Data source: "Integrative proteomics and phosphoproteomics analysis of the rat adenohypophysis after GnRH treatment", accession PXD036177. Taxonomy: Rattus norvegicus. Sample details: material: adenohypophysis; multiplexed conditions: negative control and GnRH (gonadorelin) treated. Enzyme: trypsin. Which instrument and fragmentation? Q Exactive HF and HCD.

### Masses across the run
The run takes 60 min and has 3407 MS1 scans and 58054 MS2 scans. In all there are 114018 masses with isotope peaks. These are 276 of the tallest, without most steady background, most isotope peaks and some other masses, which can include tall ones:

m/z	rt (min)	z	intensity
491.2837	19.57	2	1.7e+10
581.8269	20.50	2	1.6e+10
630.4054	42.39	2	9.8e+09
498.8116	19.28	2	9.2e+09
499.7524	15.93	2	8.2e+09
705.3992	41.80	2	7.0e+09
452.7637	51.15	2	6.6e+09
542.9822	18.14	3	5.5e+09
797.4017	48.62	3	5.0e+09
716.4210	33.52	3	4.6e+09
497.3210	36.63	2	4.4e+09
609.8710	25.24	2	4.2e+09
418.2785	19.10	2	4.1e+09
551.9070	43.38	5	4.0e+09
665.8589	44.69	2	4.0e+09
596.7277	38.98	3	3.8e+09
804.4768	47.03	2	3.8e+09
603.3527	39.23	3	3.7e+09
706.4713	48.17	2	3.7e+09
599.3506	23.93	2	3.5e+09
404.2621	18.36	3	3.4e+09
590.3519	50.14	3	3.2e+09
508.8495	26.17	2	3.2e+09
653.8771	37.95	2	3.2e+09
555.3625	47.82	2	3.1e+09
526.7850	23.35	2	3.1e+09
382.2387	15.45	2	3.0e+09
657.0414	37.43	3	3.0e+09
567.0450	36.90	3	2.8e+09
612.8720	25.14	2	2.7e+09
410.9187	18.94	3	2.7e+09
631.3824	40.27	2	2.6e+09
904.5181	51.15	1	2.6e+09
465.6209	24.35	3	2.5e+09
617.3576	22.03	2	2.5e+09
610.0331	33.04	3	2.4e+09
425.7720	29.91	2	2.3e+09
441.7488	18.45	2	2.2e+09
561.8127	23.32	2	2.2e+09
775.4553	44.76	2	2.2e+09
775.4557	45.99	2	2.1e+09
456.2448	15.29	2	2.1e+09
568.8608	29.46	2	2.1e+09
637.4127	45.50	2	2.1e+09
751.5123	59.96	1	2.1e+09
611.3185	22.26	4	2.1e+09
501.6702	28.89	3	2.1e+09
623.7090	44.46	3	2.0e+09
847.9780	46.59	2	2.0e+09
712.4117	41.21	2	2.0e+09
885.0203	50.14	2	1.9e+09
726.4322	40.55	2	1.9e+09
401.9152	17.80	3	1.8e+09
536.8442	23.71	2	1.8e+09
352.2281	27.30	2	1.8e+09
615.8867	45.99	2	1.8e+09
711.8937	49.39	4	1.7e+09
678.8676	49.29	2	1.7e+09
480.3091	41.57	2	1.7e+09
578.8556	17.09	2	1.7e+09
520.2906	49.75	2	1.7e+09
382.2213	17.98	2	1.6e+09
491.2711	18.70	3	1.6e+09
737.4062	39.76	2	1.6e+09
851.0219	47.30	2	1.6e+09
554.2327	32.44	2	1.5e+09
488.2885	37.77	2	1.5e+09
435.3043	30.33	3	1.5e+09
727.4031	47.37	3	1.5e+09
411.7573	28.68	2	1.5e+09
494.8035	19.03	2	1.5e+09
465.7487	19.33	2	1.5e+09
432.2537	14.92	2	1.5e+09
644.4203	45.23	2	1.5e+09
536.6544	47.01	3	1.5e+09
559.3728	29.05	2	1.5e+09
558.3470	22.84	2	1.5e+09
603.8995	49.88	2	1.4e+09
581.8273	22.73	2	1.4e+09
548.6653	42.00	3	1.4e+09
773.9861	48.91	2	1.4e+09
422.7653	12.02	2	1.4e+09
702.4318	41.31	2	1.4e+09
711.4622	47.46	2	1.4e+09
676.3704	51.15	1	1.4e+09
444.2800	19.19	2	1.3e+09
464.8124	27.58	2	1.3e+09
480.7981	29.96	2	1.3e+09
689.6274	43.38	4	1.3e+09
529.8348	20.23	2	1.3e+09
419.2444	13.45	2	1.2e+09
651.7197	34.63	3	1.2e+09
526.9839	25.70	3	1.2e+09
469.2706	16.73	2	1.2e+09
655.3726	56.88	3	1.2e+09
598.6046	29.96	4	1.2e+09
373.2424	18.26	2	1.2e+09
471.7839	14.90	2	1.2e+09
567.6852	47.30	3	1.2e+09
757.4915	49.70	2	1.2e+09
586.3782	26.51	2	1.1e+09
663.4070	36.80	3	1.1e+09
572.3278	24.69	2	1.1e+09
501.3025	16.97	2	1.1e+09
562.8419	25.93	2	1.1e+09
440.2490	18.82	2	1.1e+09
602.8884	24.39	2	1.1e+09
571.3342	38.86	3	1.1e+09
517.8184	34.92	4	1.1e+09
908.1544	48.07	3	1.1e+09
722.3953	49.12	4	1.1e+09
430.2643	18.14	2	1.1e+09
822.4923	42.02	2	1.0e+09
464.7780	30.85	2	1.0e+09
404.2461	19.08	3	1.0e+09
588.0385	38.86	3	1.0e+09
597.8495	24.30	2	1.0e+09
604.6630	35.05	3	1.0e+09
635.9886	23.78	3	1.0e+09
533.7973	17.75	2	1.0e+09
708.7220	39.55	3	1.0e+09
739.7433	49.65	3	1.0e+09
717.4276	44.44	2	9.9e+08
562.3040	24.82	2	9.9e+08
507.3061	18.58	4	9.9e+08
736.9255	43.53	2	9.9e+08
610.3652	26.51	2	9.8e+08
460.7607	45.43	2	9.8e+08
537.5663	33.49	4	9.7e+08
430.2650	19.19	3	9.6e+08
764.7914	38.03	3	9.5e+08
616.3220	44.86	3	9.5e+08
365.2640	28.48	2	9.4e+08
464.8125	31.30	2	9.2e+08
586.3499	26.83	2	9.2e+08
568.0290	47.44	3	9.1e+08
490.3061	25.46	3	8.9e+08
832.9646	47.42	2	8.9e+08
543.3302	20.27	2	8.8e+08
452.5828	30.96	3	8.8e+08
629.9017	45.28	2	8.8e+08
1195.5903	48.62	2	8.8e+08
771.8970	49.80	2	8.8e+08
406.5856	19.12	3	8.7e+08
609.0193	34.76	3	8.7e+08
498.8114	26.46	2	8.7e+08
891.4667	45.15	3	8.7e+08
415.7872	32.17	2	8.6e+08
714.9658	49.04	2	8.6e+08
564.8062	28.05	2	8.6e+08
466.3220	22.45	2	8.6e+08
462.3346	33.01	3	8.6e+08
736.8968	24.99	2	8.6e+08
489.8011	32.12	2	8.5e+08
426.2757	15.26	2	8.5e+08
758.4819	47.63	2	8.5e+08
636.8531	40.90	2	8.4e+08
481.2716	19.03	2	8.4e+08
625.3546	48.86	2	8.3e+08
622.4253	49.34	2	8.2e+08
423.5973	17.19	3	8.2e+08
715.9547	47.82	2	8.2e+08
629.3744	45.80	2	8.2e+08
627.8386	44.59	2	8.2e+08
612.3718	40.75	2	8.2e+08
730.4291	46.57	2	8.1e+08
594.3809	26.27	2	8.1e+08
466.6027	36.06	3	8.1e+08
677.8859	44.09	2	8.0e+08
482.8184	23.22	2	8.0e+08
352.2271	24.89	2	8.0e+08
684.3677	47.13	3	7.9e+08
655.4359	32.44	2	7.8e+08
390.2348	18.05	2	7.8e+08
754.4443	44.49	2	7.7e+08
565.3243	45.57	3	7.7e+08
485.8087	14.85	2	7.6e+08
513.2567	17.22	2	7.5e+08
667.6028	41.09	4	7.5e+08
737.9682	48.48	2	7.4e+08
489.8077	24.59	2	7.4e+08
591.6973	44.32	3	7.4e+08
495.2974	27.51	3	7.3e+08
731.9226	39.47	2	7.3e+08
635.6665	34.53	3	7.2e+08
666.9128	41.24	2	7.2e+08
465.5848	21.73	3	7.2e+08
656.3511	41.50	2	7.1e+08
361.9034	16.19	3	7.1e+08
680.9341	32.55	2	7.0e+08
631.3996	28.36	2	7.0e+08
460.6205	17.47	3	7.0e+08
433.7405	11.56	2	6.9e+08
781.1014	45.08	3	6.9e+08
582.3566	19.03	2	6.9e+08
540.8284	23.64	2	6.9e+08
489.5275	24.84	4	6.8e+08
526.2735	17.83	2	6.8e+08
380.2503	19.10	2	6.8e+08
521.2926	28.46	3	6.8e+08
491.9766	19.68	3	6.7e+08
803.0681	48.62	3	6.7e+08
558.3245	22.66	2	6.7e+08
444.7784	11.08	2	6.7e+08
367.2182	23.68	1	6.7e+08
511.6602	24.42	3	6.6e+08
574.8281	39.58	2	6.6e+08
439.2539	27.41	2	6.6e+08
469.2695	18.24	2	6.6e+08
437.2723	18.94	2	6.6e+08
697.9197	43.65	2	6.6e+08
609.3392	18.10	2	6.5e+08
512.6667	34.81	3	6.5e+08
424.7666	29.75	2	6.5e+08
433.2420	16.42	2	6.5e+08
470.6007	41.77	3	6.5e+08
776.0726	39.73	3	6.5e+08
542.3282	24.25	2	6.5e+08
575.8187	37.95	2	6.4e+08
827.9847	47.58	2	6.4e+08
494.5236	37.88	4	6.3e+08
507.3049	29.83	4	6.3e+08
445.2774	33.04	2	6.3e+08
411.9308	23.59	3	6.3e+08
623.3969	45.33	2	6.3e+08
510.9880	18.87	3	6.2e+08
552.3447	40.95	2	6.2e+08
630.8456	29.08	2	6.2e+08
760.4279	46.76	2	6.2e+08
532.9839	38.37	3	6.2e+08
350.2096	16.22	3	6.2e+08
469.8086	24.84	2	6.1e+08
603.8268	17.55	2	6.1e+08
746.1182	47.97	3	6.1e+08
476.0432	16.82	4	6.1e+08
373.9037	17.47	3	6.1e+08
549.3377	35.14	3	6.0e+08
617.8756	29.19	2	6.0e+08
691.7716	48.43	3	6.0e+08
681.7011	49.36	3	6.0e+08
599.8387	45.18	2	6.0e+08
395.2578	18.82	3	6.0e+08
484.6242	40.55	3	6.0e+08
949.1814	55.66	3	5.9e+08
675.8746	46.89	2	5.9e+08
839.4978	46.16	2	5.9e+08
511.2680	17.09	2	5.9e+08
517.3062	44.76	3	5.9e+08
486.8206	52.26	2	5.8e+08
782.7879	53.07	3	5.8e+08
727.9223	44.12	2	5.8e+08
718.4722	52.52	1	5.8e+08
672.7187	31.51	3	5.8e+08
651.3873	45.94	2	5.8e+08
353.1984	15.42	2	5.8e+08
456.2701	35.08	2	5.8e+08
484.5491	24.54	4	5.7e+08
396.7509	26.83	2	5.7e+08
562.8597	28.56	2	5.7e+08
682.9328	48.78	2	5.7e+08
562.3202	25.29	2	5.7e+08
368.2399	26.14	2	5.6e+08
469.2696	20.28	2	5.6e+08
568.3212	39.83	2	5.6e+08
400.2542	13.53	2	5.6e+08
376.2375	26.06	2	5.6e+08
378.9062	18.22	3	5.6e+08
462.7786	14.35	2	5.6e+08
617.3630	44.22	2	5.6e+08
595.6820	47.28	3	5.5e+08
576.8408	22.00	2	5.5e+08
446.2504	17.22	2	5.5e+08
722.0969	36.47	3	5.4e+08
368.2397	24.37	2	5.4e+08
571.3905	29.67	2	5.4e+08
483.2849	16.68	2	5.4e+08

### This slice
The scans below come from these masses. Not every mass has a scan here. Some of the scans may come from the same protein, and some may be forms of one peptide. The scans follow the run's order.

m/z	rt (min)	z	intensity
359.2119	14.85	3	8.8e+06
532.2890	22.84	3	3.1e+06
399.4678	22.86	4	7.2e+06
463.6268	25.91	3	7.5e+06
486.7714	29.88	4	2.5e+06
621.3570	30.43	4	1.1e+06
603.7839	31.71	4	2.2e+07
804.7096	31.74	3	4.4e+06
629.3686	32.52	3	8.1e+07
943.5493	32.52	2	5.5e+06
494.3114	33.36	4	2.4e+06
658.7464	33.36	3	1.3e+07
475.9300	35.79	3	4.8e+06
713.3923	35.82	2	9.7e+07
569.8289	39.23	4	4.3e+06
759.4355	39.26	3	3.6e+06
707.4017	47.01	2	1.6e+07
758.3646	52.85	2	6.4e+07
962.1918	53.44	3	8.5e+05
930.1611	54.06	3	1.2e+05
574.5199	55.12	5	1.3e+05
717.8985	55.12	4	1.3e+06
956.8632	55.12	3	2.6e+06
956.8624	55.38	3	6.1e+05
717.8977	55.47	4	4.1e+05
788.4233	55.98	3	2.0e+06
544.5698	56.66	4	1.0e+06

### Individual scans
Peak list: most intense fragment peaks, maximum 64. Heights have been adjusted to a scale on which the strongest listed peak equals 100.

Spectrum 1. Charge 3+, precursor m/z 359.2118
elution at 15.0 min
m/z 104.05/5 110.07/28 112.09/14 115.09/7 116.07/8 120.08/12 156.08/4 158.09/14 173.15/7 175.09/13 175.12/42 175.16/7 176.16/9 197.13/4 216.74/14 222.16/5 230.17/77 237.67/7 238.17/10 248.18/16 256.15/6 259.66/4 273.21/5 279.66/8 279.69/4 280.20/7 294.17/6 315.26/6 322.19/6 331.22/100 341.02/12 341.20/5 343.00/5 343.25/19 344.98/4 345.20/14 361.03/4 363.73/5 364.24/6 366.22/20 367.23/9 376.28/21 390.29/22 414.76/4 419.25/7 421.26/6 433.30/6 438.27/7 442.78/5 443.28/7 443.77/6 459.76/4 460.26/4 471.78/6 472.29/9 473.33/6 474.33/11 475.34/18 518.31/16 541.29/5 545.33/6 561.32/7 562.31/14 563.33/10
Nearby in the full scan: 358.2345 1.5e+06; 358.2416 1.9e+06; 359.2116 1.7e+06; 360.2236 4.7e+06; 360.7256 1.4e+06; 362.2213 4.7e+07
Top hit: [+229.1629]-DGRPVFR
Assignment confidence: 0.99
Other contenders: none close
Peak labels: Imm-R-NH3 (112.09), Imm-F (120.08), y1-NH3 (158.09), y1 (175.12), whole tag (230.17), y4++ (259.66), b3++ (279.66), y2 (322.19), b1 (345.20), y6++ (366.22), y3 (421.26), y4 (518.31), b3-NH3 (541.29)

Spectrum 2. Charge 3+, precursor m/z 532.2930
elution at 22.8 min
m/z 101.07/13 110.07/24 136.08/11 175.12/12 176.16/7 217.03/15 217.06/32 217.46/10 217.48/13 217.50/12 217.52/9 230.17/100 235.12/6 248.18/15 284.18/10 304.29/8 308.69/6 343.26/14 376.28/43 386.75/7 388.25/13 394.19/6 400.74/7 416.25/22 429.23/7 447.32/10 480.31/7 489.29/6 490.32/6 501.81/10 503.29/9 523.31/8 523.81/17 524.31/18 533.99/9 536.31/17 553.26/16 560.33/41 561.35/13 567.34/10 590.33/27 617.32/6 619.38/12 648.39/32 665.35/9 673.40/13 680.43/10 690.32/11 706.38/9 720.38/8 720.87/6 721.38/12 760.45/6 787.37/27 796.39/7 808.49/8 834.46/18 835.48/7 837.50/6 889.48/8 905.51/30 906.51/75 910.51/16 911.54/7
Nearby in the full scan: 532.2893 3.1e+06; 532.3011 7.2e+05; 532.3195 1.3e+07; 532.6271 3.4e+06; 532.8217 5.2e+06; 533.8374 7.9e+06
Top hit: [+229.1629]-LHSLQPHAC[+57.0215]FR
Assignment confidence: 0.90
Other contenders: none close
Peak labels: Imm-Q (101.07), Imm-H (110.07), y1 (175.12), whole tag (230.17), b3++ (284.18), b1 (343.26), y6++ (394.19), b2 (480.31), y4 (553.26), b3 (567.34), b4 (680.43), y5 (690.32), y6 (787.37), b5 (808.49)

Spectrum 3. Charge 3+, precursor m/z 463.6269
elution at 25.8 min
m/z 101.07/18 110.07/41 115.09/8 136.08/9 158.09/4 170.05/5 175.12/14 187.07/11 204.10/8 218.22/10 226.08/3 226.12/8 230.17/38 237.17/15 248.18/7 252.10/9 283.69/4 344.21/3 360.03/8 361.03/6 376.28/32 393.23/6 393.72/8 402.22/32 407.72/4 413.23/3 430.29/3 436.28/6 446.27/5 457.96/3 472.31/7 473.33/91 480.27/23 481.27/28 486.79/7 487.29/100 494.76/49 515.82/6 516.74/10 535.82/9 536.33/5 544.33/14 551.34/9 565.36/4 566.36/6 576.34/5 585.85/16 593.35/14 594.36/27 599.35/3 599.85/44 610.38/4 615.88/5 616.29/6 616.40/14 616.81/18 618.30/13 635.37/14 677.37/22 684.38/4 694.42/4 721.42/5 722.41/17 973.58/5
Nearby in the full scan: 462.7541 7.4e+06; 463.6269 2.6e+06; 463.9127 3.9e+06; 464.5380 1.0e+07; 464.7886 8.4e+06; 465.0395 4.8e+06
Top hit: [+229.1629]-K[+229.1629]NLESALR
Assignment confidence: 0.90
Other contenders: none close
Peak labels: y1-NH3 (158.09), y1 (175.12), whole tag (230.17), y4 (446.27), parent-NH3+++ (457.96), b5++ (515.82), b6++ (551.34)

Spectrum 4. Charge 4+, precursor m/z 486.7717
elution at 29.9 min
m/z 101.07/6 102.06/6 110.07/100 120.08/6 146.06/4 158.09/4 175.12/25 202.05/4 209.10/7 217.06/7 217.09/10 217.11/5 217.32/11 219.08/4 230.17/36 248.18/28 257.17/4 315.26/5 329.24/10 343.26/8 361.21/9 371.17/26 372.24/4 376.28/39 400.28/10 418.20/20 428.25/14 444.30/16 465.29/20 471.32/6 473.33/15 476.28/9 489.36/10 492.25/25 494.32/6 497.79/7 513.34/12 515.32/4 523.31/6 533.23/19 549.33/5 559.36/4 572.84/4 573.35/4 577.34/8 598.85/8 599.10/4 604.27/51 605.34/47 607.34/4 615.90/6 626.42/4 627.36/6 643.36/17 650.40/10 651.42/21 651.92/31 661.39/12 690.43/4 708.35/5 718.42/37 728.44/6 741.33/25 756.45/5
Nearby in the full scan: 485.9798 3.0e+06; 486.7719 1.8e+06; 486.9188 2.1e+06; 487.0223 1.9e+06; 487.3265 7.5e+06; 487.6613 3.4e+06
Top hit: [+229.1629]-VM[+15.9949]SQEIQEQLHK[+229.1629]
Assignment confidence: 0.99
Other contenders: none close
Peak labels: Imm-Q (101.07), Imm-E (102.06), Imm-H (110.07), whole tag (230.17), y2++ (257.17), b1 (329.24), y1 (376.28), b2 (476.28), y6-NH3++ (497.79), y2 (513.34), y3 (626.42), y8++ (627.36)

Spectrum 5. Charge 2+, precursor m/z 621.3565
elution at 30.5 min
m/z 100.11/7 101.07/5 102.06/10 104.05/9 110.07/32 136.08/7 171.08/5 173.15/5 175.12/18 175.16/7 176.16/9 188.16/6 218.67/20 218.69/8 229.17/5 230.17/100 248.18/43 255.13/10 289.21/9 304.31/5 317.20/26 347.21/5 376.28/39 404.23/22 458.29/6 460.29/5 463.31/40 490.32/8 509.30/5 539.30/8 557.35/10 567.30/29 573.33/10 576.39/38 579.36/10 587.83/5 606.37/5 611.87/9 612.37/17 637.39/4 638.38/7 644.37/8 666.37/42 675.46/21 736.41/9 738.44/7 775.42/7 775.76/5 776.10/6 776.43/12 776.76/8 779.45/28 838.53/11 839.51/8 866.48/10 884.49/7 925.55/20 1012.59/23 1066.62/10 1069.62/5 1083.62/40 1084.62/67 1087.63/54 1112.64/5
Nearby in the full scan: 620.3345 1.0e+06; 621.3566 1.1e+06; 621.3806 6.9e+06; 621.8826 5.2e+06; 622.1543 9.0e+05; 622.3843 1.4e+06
Top hit: unidentified
Some peaks fit a peptide that may have been co-isolated: [+229.1629]-SSYVLSK[+229.1629] (2+, m/z 621.38): y1 (376.28), b2 (404.23), y2 (463.31), b3 (567.30), y3 (576.39), b4 (666.37), y4 (675.46), b5 (779.45), y5 (838.53), b6 (866.48), y6 (925.55)

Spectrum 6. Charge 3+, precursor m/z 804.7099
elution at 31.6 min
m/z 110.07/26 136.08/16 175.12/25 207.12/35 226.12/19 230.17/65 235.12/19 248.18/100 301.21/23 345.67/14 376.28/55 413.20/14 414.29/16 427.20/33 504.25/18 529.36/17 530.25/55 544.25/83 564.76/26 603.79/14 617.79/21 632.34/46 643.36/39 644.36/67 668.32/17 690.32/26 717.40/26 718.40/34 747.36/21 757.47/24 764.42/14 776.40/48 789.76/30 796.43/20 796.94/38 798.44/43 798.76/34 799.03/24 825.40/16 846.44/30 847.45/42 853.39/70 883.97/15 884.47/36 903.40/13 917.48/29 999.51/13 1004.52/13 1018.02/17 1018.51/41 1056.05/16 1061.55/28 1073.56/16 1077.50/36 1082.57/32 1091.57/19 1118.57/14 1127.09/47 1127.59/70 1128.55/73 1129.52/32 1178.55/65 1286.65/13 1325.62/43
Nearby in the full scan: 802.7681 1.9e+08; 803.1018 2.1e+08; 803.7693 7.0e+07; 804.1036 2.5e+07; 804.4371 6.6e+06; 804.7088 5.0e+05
Top hit: [+229.1629]-HYC[+57.0215]YPHFTC[+57.0215]AVDTENIR
Assignment confidence: 0.99
Other contenders: none close
Peak labels: Imm-H (110.07), Imm-Y (136.08), y1 (175.12), whole tag (230.17), b3++ (345.67), b4++ (427.20), y9-H2O++ (530.25), b6++ (544.25), b7++ (617.79), y5 (632.34), b8++ (668.32), b3 (690.32), y6 (747.36), parent-NH3+++ (799.03), y7 (846.44), b4 (853.39), y8 (917.48), y9 (1077.50), y10 (1178.55), y11 (1325.62)

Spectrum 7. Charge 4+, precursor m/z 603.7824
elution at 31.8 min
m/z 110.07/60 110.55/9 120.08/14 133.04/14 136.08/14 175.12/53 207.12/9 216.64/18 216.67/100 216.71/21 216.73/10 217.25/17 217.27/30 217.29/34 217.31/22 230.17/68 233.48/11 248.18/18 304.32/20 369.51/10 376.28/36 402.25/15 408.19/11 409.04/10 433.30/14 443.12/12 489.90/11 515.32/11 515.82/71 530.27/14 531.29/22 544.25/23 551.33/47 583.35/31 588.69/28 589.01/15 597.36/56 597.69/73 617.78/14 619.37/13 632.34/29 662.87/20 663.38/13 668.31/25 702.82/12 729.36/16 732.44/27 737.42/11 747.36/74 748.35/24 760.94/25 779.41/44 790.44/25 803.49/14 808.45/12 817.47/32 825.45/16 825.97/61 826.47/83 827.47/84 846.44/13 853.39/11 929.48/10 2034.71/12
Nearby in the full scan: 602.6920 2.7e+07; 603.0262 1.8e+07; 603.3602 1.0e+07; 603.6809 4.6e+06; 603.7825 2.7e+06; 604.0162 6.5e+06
The same neutral mass as scan 6, in a different charge state and at about the same time. The peaks in common include scan 6's b4, b6++, b7++, b8++, y1, y5, y6 and y7.
Top hit: [+229.1629]-HYC[+57.0215]YPHFTC[+57.0215]AVDTENIR
Assignment confidence: 0.99
Other contenders: none close
Peak labels: Imm-H (110.07), Imm-F (120.08), Imm-C(cam) (133.04), Imm-Y (136.08), y1 (175.12), whole tag (230.17), y3 (402.25), y4 (531.29), b6++ (544.25), b7++ (617.78), y5 (632.34), b8++ (668.31), y6-H2O (729.36), y6 (747.36), y7 (846.44), b4 (853.39)

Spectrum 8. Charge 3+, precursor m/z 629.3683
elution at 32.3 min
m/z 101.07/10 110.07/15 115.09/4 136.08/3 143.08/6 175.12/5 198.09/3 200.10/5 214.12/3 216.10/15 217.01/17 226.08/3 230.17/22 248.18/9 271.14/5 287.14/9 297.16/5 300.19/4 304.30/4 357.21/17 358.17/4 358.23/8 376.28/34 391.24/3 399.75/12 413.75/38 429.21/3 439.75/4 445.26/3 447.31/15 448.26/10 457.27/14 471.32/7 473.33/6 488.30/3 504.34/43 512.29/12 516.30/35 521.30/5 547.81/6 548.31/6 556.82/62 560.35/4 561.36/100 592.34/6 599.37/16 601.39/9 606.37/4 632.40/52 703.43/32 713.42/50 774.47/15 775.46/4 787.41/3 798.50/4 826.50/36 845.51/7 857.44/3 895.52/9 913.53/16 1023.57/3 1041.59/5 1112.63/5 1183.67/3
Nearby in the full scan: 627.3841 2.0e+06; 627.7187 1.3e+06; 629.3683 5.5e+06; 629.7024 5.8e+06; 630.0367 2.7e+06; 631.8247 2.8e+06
Top hit: [+229.1629]-QLQNISQAAAAGGAK[+229.1629]
Assignment confidence: 0.99
Other contenders: none close
Peak labels: Imm-Q (101.07), int AA-CO (115.09), int AA (143.08), int SQ-H2O (198.09), int QA (200.10), int AAA (214.12), int SQ (216.10), whole tag (230.17), int QAA (271.14), int SQA (287.14), int SQAA (358.17), b1 (358.23), y1 (376.28), y2 (447.31), b2 (471.32), y3 (504.34), y4 (561.36), b3 (599.37), y5 (632.40), y6 (703.43), b4 (713.42), y7 (774.47), b5 (826.50), y8 (845.51), b6-H2O (895.52), b6 (913.53), b7-H2O (1023.57), b7 (1041.59), b8 (1112.63), b9 (1183.67)

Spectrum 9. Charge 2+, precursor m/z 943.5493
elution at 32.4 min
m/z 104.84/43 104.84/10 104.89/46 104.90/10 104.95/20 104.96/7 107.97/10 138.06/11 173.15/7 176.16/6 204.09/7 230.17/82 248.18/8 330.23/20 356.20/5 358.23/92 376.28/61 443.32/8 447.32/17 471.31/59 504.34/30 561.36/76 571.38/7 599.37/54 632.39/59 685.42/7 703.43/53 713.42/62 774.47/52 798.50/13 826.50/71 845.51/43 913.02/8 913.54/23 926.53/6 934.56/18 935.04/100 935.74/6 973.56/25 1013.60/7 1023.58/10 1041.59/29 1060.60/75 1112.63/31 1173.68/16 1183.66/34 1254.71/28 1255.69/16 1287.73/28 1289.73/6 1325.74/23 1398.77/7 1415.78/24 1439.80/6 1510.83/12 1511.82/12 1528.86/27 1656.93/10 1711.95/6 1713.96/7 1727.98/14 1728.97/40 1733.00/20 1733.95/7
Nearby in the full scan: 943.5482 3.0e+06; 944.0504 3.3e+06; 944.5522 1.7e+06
The same neutral mass as scan 8, in a different charge state and at about the same time. Recurring here: that scan's y1, y2, y3, y4, y5, y6, y7 and y8.
Top hit: [+229.1629]-QLQNISQAAAAGGAK[+229.1629]
Assignment confidence: 0.99
Other contenders: none close
Peak labels: whole tag (230.17), a1 (330.23), int LQN (356.20), b1 (358.23), y1 (376.28), a2 (443.32), y2 (447.32), b2 (471.31), y3 (504.34), y4 (561.36), a3 (571.38), b3 (599.37), y5 (632.39), a4 (685.42), y6 (703.43), b4 (713.42), y7 (774.47), a5 (798.50), b5 (826.50), y8 (845.51), b6 (913.54), parent-NH3++ (935.04), y9 (973.56), a7 (1013.60), b7-H2O (1023.58), b7 (1041.59), y10 (1060.60), b8 (1112.63), y11 (1173.68), b9 (1183.66), b10 (1254.71), y12 (1287.73), b11 (1325.74), y13-NH3 (1398.77), y13 (1415.78), b13 (1439.80), b14 (1510.83), b14 M+1 (1511.82), y14 (1528.86)

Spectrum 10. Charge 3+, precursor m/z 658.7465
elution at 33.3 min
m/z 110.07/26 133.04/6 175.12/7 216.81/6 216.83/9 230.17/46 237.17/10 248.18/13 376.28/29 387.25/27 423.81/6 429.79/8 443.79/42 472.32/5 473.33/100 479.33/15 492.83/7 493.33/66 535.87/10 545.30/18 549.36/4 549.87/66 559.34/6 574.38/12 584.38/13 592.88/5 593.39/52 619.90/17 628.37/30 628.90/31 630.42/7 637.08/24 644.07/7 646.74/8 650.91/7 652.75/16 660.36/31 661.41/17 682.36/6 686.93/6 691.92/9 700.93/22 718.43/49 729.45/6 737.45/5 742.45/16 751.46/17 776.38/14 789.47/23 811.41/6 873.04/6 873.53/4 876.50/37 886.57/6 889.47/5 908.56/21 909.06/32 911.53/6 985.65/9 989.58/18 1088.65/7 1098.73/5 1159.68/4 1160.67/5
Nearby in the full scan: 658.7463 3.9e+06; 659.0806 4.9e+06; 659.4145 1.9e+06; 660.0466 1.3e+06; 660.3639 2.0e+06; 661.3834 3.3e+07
Top hit: [+229.1629]-GK[+229.1629]EIVLSAGSTPK[+229.1629]
Assignment confidence: 0.99
Other contenders: none close
Peak labels: whole tag (230.17), y2++ (237.17), y1 (376.28), b3++ (387.25), b4++ (443.79), y2 (473.33), b5++ (493.33), b6++ (549.87), y3 (574.38), b7-H2O++ (584.38), b7++ (593.39), b8-H2O++ (619.90), b8++ (628.90), parent-H2O+++ (652.75), y4 (661.41), b10-H2O++ (691.92), b10++ (700.93), y5 (718.43), b11-H2O++ (742.45), b11++ (751.46), y6 (789.47), y7 (876.50), b4 (886.57), b5 (985.65), y8 (989.58), y9 (1088.65), b6 (1098.73)
Probable second peptide in the scan: [+229.1629]-LASC[+57.0215]DIC[+57.0215]LEHPSVSR (3+, m/z 658.33): y1 (175.12), y5 (545.30), y6 (682.36), b5 (776.38), y7 (811.41), b6 (889.47)

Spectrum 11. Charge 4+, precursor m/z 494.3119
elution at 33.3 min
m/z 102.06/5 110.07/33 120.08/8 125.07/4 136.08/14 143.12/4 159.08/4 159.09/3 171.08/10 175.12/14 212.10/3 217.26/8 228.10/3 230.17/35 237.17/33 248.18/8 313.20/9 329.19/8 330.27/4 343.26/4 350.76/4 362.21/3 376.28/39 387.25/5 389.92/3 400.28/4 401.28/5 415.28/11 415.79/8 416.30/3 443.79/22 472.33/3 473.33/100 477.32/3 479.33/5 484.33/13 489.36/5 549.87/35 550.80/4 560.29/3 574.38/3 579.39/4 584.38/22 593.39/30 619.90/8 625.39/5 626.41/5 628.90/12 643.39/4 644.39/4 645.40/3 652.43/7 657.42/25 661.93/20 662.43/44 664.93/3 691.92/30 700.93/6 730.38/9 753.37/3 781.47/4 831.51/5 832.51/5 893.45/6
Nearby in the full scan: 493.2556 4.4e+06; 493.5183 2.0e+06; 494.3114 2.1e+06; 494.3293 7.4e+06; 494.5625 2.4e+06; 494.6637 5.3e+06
Same neutral mass as scan 10, in a different charge state and at about the same time. The peaks in common include that scan's b6++, b7++, b8++, b10++, y1, y2, y2++ and y3.
Top hit: [+229.1629]-GK[+229.1629]EIVLSAGSTPK[+229.1629]
Assignment confidence: 0.99
Other contenders: none close
Peak labels: Imm-E (102.06), int SA (159.08), whole tag (230.17), y2++ (237.17), y1 (376.28), b3++ (387.25), b4++ (443.79), y2 (473.33), b5-H2O++ (484.33), b6++ (549.87), y3 (574.38), b7-H2O++ (584.38), b7++ (593.39), b8-H2O++ (619.90), b8++ (628.90), y4-NH3 (644.39), b9++ (657.42), b10-H2O++ (691.92), b10++ (700.93)

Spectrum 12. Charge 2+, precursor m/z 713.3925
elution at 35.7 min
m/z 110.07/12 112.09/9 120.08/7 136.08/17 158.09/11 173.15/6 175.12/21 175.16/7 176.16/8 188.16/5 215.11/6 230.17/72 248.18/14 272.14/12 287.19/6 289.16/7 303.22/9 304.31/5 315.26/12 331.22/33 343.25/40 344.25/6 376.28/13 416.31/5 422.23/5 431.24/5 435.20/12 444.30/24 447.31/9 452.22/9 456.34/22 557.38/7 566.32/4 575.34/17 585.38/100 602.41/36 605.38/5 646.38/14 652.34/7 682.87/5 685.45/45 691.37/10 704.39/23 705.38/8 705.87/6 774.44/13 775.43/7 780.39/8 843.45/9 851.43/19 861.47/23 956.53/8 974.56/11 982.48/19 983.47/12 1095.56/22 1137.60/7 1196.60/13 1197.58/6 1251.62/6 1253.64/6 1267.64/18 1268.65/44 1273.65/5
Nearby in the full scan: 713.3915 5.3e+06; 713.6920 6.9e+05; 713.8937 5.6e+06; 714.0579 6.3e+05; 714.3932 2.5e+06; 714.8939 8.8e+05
Top hit: [+229.1629]-TLMAQSIYGGR
Assignment confidence: 0.99
Other contenders: none close
Peak labels: Imm-R-NH3 (112.09), Imm-Y (136.08), y1-NH3 (158.09), y1 (175.12), y2-NH3 (215.11), whole tag (230.17), y3-NH3 (272.14), y3 (289.16), a1 (303.22), b1 (331.22), a2 (416.31), y4-NH3 (435.20), b2 (444.30), y4 (452.22), b3 (575.34), b4 (646.38), y6 (652.34), parent-H2O++ (704.39), b5 (774.44), y7 (780.39), b6-H2O (843.45), y8 (851.43), b6 (861.47), b7-H2O (956.53), b7 (974.56), y9 (982.48), y10 (1095.56), b8 (1137.60)

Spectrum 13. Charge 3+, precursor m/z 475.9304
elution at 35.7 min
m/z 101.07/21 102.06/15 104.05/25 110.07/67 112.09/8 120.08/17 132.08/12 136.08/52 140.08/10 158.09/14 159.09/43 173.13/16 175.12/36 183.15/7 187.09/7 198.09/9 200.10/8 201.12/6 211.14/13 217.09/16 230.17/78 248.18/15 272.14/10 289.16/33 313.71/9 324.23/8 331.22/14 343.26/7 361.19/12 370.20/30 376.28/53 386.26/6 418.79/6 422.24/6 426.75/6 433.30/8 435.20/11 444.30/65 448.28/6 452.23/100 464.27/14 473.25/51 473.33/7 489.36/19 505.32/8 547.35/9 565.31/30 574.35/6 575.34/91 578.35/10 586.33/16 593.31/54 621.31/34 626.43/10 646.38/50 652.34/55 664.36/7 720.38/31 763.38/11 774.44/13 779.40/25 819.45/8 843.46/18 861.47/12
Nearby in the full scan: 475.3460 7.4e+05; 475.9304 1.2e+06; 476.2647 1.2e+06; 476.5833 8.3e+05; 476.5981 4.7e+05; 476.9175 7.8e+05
The same neutral mass as scan 12, in a different charge state and at about the same time. Shared peaks include scan 12's b3, b4, b5, b6, y1, y3, y4 and y6.
Top hit: [+229.1629]-TLMAQSIYGGR
Assignment confidence: 0.99
Other contenders: none close
Peak labels: Imm-Q (101.07), Imm-M (104.05), Imm-R-NH3 (112.09), Imm-Y (136.08), y1-NH3 (158.09), int SI-CO (173.13), y1 (175.12), int AQ (200.10), int SI (201.12), whole tag (230.17), y3-NH3 (272.14), y3 (289.16), b1 (331.22), y4-NH3 (435.20), b2 (444.30), y4 (452.23), a3 (547.35), y5 (565.31), b3 (575.34), b4 (646.38), y6 (652.34), b5 (774.44), b6-H2O (843.46), b6 (861.47)

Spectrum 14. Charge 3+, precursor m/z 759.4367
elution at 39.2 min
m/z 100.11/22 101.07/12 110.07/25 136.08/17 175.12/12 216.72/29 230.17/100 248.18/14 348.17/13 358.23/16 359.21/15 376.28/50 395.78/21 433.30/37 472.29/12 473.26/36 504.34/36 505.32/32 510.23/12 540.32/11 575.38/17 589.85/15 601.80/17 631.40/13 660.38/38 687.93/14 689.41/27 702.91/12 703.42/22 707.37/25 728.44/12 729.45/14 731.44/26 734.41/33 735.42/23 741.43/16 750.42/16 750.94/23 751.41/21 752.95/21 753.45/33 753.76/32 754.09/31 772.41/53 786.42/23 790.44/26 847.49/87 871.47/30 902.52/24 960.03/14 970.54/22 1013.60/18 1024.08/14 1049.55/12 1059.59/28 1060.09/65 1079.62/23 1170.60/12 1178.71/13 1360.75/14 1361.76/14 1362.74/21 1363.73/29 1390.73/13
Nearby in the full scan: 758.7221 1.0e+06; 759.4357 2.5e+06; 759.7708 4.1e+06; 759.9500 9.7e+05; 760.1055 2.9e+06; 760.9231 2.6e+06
Top hit: [+229.1629]-QDLADVVQVC[+57.0215]EGK[+229.1629]K[+229.1629]
Assignment confidence: 0.98
Other contenders: none close
Peak labels: Imm-Q (101.07), whole tag (230.17), b1 (358.23), y1 (376.28), y3++ (395.78), b2 (473.26), y5++ (540.32), y6++ (589.85), y8++ (703.42), y9++ (752.95), parent-NH3+++ (753.76), b5 (772.41), b6 (871.47), y12++ (902.52), y13++ (960.03), b7 (970.54), y5 (1079.62), y6 (1178.71)

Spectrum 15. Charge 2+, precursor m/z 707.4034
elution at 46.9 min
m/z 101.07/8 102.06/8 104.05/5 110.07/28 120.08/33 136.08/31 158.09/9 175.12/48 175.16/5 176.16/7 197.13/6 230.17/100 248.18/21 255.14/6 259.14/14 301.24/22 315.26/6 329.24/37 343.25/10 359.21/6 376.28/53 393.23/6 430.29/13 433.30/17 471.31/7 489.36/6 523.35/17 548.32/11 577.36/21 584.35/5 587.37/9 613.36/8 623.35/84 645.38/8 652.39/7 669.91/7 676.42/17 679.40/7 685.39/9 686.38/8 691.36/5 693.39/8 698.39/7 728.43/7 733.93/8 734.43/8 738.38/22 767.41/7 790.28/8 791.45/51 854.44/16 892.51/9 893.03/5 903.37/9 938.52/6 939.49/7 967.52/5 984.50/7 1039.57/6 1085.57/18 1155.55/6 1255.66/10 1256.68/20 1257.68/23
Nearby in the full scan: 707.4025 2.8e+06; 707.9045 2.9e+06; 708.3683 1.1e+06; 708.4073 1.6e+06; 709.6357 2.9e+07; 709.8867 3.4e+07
Top hit: [+229.1629]-VTFVN[+0.9840]FTVTR
Assignment confidence: 0.99
Other contenders: none close
Peak labels: Imm-F (120.08), y1-NH3 (158.09), y1 (175.12), whole tag (230.17), y2-NH3 (259.14), a1 (301.24), b1 (329.24), b2 (430.29), b3 (577.36), y5 (623.35), b4 (676.42), parent-H2O++ (698.39), y6 (738.38), b5 (791.45), b6 (938.52), b7 (1039.57), y9 (1085.57)

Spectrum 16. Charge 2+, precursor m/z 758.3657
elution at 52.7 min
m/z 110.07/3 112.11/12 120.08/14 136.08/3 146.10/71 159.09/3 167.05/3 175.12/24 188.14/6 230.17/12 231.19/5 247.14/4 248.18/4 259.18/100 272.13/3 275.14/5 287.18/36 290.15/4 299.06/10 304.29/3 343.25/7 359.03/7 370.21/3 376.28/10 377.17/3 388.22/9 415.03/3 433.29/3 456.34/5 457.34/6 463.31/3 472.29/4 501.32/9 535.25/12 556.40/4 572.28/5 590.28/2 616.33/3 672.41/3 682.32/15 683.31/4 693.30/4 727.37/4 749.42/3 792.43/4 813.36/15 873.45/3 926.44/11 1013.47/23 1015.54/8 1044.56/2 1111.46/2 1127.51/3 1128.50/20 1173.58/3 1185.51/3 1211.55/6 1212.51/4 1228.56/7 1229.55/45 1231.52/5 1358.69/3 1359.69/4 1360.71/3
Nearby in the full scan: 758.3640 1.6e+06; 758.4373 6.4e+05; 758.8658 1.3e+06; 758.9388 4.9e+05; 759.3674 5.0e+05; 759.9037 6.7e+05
Top hit: none found

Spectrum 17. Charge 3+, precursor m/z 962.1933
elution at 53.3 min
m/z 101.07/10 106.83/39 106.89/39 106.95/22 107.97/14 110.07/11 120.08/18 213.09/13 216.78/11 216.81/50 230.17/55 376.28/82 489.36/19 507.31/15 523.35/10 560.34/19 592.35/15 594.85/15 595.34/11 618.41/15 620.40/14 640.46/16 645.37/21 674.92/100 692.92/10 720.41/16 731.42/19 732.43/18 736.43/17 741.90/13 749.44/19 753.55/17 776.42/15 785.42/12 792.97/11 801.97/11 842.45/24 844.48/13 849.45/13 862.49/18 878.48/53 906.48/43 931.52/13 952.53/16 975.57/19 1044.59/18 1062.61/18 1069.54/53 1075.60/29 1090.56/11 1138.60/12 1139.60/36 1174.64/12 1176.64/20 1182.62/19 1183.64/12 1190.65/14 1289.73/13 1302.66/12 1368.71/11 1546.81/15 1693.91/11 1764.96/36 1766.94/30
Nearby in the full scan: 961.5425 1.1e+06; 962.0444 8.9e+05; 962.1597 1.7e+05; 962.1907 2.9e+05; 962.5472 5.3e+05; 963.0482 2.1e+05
Top hit: [+229.1629]-LLDFGSLSNLQVTQPTVGM[+15.9949]N[+0.9840]FK[+229.1629]
Assignment confidence: 0.80
Other contenders: none close
Peak labels: Imm-Q (101.07), Imm-F (120.08), whole tag (230.17), y1 (376.28), y2 (523.35), b6-H2O (844.48), b6 (862.49), b7 (975.57), b8-H2O (1044.59), b8 (1062.61), y8-CH4SO (1075.60), y8 (1139.60), b9 (1176.64), b10 (1289.73), y10 (1368.71)

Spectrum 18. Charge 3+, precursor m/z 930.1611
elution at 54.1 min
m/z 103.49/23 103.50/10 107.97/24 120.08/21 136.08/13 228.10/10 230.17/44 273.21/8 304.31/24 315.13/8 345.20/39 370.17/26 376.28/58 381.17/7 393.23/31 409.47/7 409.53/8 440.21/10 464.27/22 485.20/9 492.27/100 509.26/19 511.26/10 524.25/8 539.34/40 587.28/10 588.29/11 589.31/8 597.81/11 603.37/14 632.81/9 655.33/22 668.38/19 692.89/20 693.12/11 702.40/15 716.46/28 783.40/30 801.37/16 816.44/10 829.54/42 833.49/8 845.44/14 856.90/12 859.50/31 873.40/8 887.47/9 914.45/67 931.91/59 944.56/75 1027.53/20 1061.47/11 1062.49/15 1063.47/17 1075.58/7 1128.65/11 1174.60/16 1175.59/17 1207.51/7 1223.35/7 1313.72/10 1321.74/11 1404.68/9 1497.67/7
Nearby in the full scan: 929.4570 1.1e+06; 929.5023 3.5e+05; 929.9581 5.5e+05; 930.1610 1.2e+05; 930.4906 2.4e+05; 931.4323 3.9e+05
Top hit: [+229.1629]-YPLIIDPSGQATEFIMN[+0.9840]EYK[+229.1629]
Assignment confidence: 0.99
Other contenders: none close
Peak labels: Imm-F (120.08), Imm-Y (136.08), whole tag (230.17), int PSGQ (370.17), y1 (376.28), b1 (393.23), y2 (539.34), b3 (603.37), y3 (668.38), b4 (716.46), y4 (783.40), b5 (829.54), y5 (914.45), b6 (944.56), y6 (1027.53), b8 (1128.65), y7 (1174.60), y9 (1404.68)

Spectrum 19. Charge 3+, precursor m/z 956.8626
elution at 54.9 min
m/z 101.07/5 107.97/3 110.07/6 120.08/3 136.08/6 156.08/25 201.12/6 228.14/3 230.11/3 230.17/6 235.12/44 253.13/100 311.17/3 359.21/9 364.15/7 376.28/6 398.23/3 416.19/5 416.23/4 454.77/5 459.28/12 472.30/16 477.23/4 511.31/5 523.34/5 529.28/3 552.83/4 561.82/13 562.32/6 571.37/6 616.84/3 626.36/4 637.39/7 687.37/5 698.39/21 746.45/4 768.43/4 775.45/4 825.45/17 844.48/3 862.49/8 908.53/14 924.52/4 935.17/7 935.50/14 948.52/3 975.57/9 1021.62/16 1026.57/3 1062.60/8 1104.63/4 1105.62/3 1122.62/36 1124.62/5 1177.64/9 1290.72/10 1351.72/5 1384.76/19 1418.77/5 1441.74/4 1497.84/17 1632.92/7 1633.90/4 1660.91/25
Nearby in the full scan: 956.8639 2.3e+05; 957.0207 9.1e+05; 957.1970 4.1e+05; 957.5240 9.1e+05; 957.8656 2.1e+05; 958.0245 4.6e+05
Top hit: [+229.1629]-LLDFGSLSN[+0.9840]LQVTQPTVGMNFK[+229.1629]
Assignment confidence: 0.99
Other contenders: none close
Peak labels: Imm-Q (101.07), Imm-F (120.08), whole tag (230.17), y1 (376.28), y2 (523.34), b3 (571.37), y9-H2O++ (616.84), y3 (637.39), y4 (768.43), b5 (775.45), y5 (825.45), b6-H2O (844.48), b6 (862.49), y6 (924.52), b7 (975.57), b8 (1062.60), y8 (1122.62), b9 (1177.64), b10 (1290.72), y10 (1351.72), b11 (1418.77)

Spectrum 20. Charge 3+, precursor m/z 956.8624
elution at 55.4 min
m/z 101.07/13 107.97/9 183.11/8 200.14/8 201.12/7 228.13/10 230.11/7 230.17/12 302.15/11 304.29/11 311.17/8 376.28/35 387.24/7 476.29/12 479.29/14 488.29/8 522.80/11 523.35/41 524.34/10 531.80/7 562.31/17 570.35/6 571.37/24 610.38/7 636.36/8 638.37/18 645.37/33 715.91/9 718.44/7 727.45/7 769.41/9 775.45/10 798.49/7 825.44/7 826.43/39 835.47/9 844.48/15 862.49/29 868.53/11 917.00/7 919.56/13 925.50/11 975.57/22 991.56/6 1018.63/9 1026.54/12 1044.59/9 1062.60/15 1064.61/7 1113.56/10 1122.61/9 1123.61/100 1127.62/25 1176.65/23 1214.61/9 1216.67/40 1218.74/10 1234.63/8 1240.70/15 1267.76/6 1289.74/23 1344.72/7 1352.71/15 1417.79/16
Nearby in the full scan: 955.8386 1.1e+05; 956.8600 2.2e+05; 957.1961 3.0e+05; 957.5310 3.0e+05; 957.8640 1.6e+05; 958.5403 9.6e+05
Same precursor as scan 19 and at about the same time. A modification may sit on another residue here, which would move the fragments between the two sites. Shared peaks include scan 19's b3, b5, b6, b7, b8, y1 and y2.
Top hit: [+229.1629]-LLDFGSLSNLQVTQPTVGMN[+0.9840]FK[+229.1629]
Assignment confidence: 0.99
Other contenders: none close
Peak labels: Imm-Q (101.07), int SL-H2O (183.11), int NL-CO (200.14), int SL (201.12), int NL (228.13), int TQ (230.11), whole tag (230.17), y3-NH3++ (311.17), y1 (376.28), y2 (523.35), y8++ (562.31), b3 (571.37), y3 (638.37), b4 (718.44), y4 (769.41), b5 (775.45), y5 (826.43), b6-H2O (844.48), b6 (862.49), y6 (925.50), b7 (975.57), y7 (1026.54), b8-H2O (1044.59), b8 (1062.60), y8 (1123.61), b9 (1176.65), y9-NH3 (1234.63), b10 (1289.74), y10 (1352.71), b11 (1417.79)

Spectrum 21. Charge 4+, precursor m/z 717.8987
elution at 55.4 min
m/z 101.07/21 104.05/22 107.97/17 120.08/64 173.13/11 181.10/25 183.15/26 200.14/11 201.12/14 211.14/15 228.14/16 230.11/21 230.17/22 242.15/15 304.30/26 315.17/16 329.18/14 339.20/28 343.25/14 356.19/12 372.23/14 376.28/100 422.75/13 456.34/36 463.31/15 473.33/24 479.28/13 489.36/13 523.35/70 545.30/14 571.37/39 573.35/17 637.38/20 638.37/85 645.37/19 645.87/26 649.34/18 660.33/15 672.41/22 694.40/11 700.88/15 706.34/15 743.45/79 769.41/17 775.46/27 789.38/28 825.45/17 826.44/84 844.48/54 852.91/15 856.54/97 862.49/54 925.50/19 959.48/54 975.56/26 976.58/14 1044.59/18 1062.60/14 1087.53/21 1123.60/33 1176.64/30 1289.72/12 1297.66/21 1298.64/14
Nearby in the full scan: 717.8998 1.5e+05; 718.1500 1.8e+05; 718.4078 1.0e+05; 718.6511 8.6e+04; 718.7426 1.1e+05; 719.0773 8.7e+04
Same neutral mass as scan 19, at another charge. A modification may sit on another residue here, which would move the fragments between the two sites. Recurring here: scan 19's b3, b5, b6, b7, b8, y1 and y2.
Top hit: [+229.1629]-LLDFGSLSNLQVTQPTVGMN[+0.9840]FK[+229.1629]
Assignment confidence: 0.99
Other contenders: none close
Peak labels: Imm-Q (101.07), Imm-M (104.05), Imm-F (120.08), int SL-CO (173.13), int NL-CO (200.14), int SL (201.12), int NL (228.14), int TQ (230.11), whole tag (230.17), int LQ (242.15), int LSN (315.17), int QVT (329.18), b1 (343.25), int NLQ (356.19), y1 (376.28), b2 (456.34), y2 (523.35), b3 (571.37), y3 (638.37), y4 (769.41), b5 (775.46), y5 (826.44), b6-H2O (844.48), b6 (862.49), y6 (925.50), b7 (975.56), b8-H2O (1044.59), b8 (1062.60), y8 (1123.60), b9 (1176.64), b10 (1289.72)

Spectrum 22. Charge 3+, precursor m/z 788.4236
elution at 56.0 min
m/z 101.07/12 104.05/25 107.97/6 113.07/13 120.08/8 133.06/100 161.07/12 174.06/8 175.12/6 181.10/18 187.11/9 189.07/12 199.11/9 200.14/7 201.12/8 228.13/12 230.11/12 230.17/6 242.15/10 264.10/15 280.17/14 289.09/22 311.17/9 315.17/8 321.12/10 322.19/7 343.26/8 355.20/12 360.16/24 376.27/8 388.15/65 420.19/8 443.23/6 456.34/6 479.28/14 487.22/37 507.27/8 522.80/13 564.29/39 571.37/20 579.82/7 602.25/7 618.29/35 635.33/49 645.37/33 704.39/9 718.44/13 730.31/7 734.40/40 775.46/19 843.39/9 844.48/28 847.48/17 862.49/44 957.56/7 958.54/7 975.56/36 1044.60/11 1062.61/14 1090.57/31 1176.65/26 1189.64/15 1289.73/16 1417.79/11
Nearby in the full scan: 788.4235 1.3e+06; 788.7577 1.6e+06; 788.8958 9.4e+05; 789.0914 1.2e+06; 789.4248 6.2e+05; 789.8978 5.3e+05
Relative to scan 20, the neutral mass is about 505.32 Da lighter. Shared peaks include that scan's b3, b4, b5, b6, b8, b9, b10 and b11. Moved by the same mass: scan 20's y3 to 133.06 (y1 here), y6 to 420.19 (y4 here), y8 to 618.29 (y6 here).
Top hit: [+229.1629]-LLDFGSLSNLQVTQPTVGMN
Assignment confidence: 0.99
Other contenders: none close
Peak labels: Imm-Q (101.07), Imm-M (104.05), Imm-F (120.08), y1 (133.06), int GM-CO (161.07), int PT-H2O (181.10), int GM (189.07), int PT (199.11), int NL-CO (200.14), int SL (201.12), int NL (228.13), int TQ (230.11), whole tag (230.17), int LQ (242.15), y2 (264.10), int LSN (315.17), y3 (321.12), b1 (343.26), int PTVG (355.20), y4 (420.19), int SNLQ (443.23), b2 (456.34), b3 (571.37), y6 (618.29), b4 (718.44), b5 (775.46), b6-H2O (844.48), b6 (862.49), b7-H2O (957.56), b8-H2O (1044.60), b8 (1062.61), b9 (1176.65), b10 (1289.73), b11 (1417.79)

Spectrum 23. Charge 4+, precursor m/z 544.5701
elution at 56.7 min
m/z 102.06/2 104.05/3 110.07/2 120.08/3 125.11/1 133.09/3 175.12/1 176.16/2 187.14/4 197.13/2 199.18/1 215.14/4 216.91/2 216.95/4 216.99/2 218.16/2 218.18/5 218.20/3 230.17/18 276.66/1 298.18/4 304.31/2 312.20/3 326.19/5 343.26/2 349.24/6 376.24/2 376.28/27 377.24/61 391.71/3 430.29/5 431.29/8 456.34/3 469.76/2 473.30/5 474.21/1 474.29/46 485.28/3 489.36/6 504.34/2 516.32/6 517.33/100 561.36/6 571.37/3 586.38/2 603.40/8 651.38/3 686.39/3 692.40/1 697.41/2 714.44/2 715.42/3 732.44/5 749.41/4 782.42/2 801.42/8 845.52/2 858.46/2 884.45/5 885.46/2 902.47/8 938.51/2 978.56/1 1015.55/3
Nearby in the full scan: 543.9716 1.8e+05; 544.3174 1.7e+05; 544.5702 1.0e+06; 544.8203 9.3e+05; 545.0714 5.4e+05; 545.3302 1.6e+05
Top hit: [+229.1629]-ILDDDTIITTLENLK[+229.1629]
Assignment confidence: 0.99
Other contenders: none close
Peak labels: Imm-E (102.06), whole tag (230.17), b1 (343.26), y1 (376.28), b2 (456.34), y2 (489.36), b3 (571.37), y3-NH3 (586.38), y3 (603.40), b4 (686.39), y4-H2O (714.44), y4-NH3 (715.42), y4 (732.44), b5 (801.42), y5 (845.52), b6-H2O (884.45), b6 (902.47), b7 (1015.55)

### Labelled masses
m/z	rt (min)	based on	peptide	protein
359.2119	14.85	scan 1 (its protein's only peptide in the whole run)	[+229.1629]-DGRPVFR	Eepd1 (rests on one peptide)
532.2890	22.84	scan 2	[+229.1629]-LHSLQPHAC[+57.0215]FR	Dync1h1
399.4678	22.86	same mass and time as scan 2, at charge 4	[+229.1629]-LHSLQPHAC[+57.0215]FR	Dync1h1
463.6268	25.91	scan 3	[+229.1629]-K[+229.1629]NLESALR	Dync1h1
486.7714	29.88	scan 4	[+229.1629]-VM[+15.9949]SQEIQEQLHK[+229.1629]	Dync1h1
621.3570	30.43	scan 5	unlabelled	-
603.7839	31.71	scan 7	[+229.1629]-HYC[+57.0215]YPHFTC[+57.0215]AVDTENIR	Gnas (or a close relative)
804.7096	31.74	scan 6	[+229.1629]-HYC[+57.0215]YPHFTC[+57.0215]AVDTENIR	Gnas (or a close relative)
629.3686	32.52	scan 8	[+229.1629]-QLQNISQAAAAGGAK[+229.1629]	Dync1h1
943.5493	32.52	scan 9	[+229.1629]-QLQNISQAAAAGGAK[+229.1629]	Dync1h1
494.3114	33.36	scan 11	[+229.1629]-GK[+229.1629]EIVLSAGSTPK[+229.1629]	Dync1h1
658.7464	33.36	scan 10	[+229.1629]-GK[+229.1629]EIVLSAGSTPK[+229.1629]	Dync1h1
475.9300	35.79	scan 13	[+229.1629]-TLMAQSIYGGR	Dync1h1
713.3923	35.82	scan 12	[+229.1629]-TLMAQSIYGGR	Dync1h1
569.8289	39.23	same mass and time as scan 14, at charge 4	[+229.1629]-QDLADVVQVC[+57.0215]EGK[+229.1629]K[+229.1629]	Dync1h1
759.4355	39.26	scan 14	[+229.1629]-QDLADVVQVC[+57.0215]EGK[+229.1629]K[+229.1629]	Dync1h1
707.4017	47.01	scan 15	[+229.1629]-VTFVN[+0.9840]FTVTR	Dync1h1
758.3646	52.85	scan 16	unlabelled	-
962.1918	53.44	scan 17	[+229.1629]-LLDFGSLSNLQVTQPTVGM[+15.9949]N[+0.9840]FK[+229.1629] (uncertain)	Rps17, if the peptide is right
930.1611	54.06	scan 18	[+229.1629]-YPLIIDPSGQATEFIMN[+0.9840]EYK[+229.1629]	Dync1h1
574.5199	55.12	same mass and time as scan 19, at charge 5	[+229.1629]-LLDFGSLSN[+0.9840]LQVTQPTVGMNFK[+229.1629]	Rps17
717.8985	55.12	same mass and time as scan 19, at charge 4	[+229.1629]-LLDFGSLSN[+0.9840]LQVTQPTVGMNFK[+229.1629]	Rps17
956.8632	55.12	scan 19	[+229.1629]-LLDFGSLSN[+0.9840]LQVTQPTVGMNFK[+229.1629]	Rps17
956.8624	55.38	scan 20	[+229.1629]-LLDFGSLSNLQVTQPTVGMN[+0.9840]FK[+229.1629]	Rps17
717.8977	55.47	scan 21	[+229.1629]-LLDFGSLSNLQVTQPTVGMN[+0.9840]FK[+229.1629]	Rps17
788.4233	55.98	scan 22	[+229.1629]-LLDFGSLSNLQVTQPTVGMN	Rps17
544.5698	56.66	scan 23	[+229.1629]-ILDDDTIITTLENLK[+229.1629]	Dync1h1

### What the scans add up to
- Scans 2, 3, 4, 8, 9, 10, 11, 12, 13, 14, 15, 18 and 23: 10 peptides of Cytoplasmic dynein 1 heavy chain 1 (Dync1h1, P38650). These scans cover residues 3253-3264, 3584-3603, 3619-3626, 3694-3703, 3758-3772, 3909-3921, 4111-4121, 4243-4253, 4427-4440 and 4486-4500 of its 4644 residues.
- Scans 19, 20, 21 and 22: 2 peptides of Small ribosomal subunit protein eS17 (Rps17, P04644). These scans cover residues 108-129 of its 135 residues. Scan 17 may belong here too.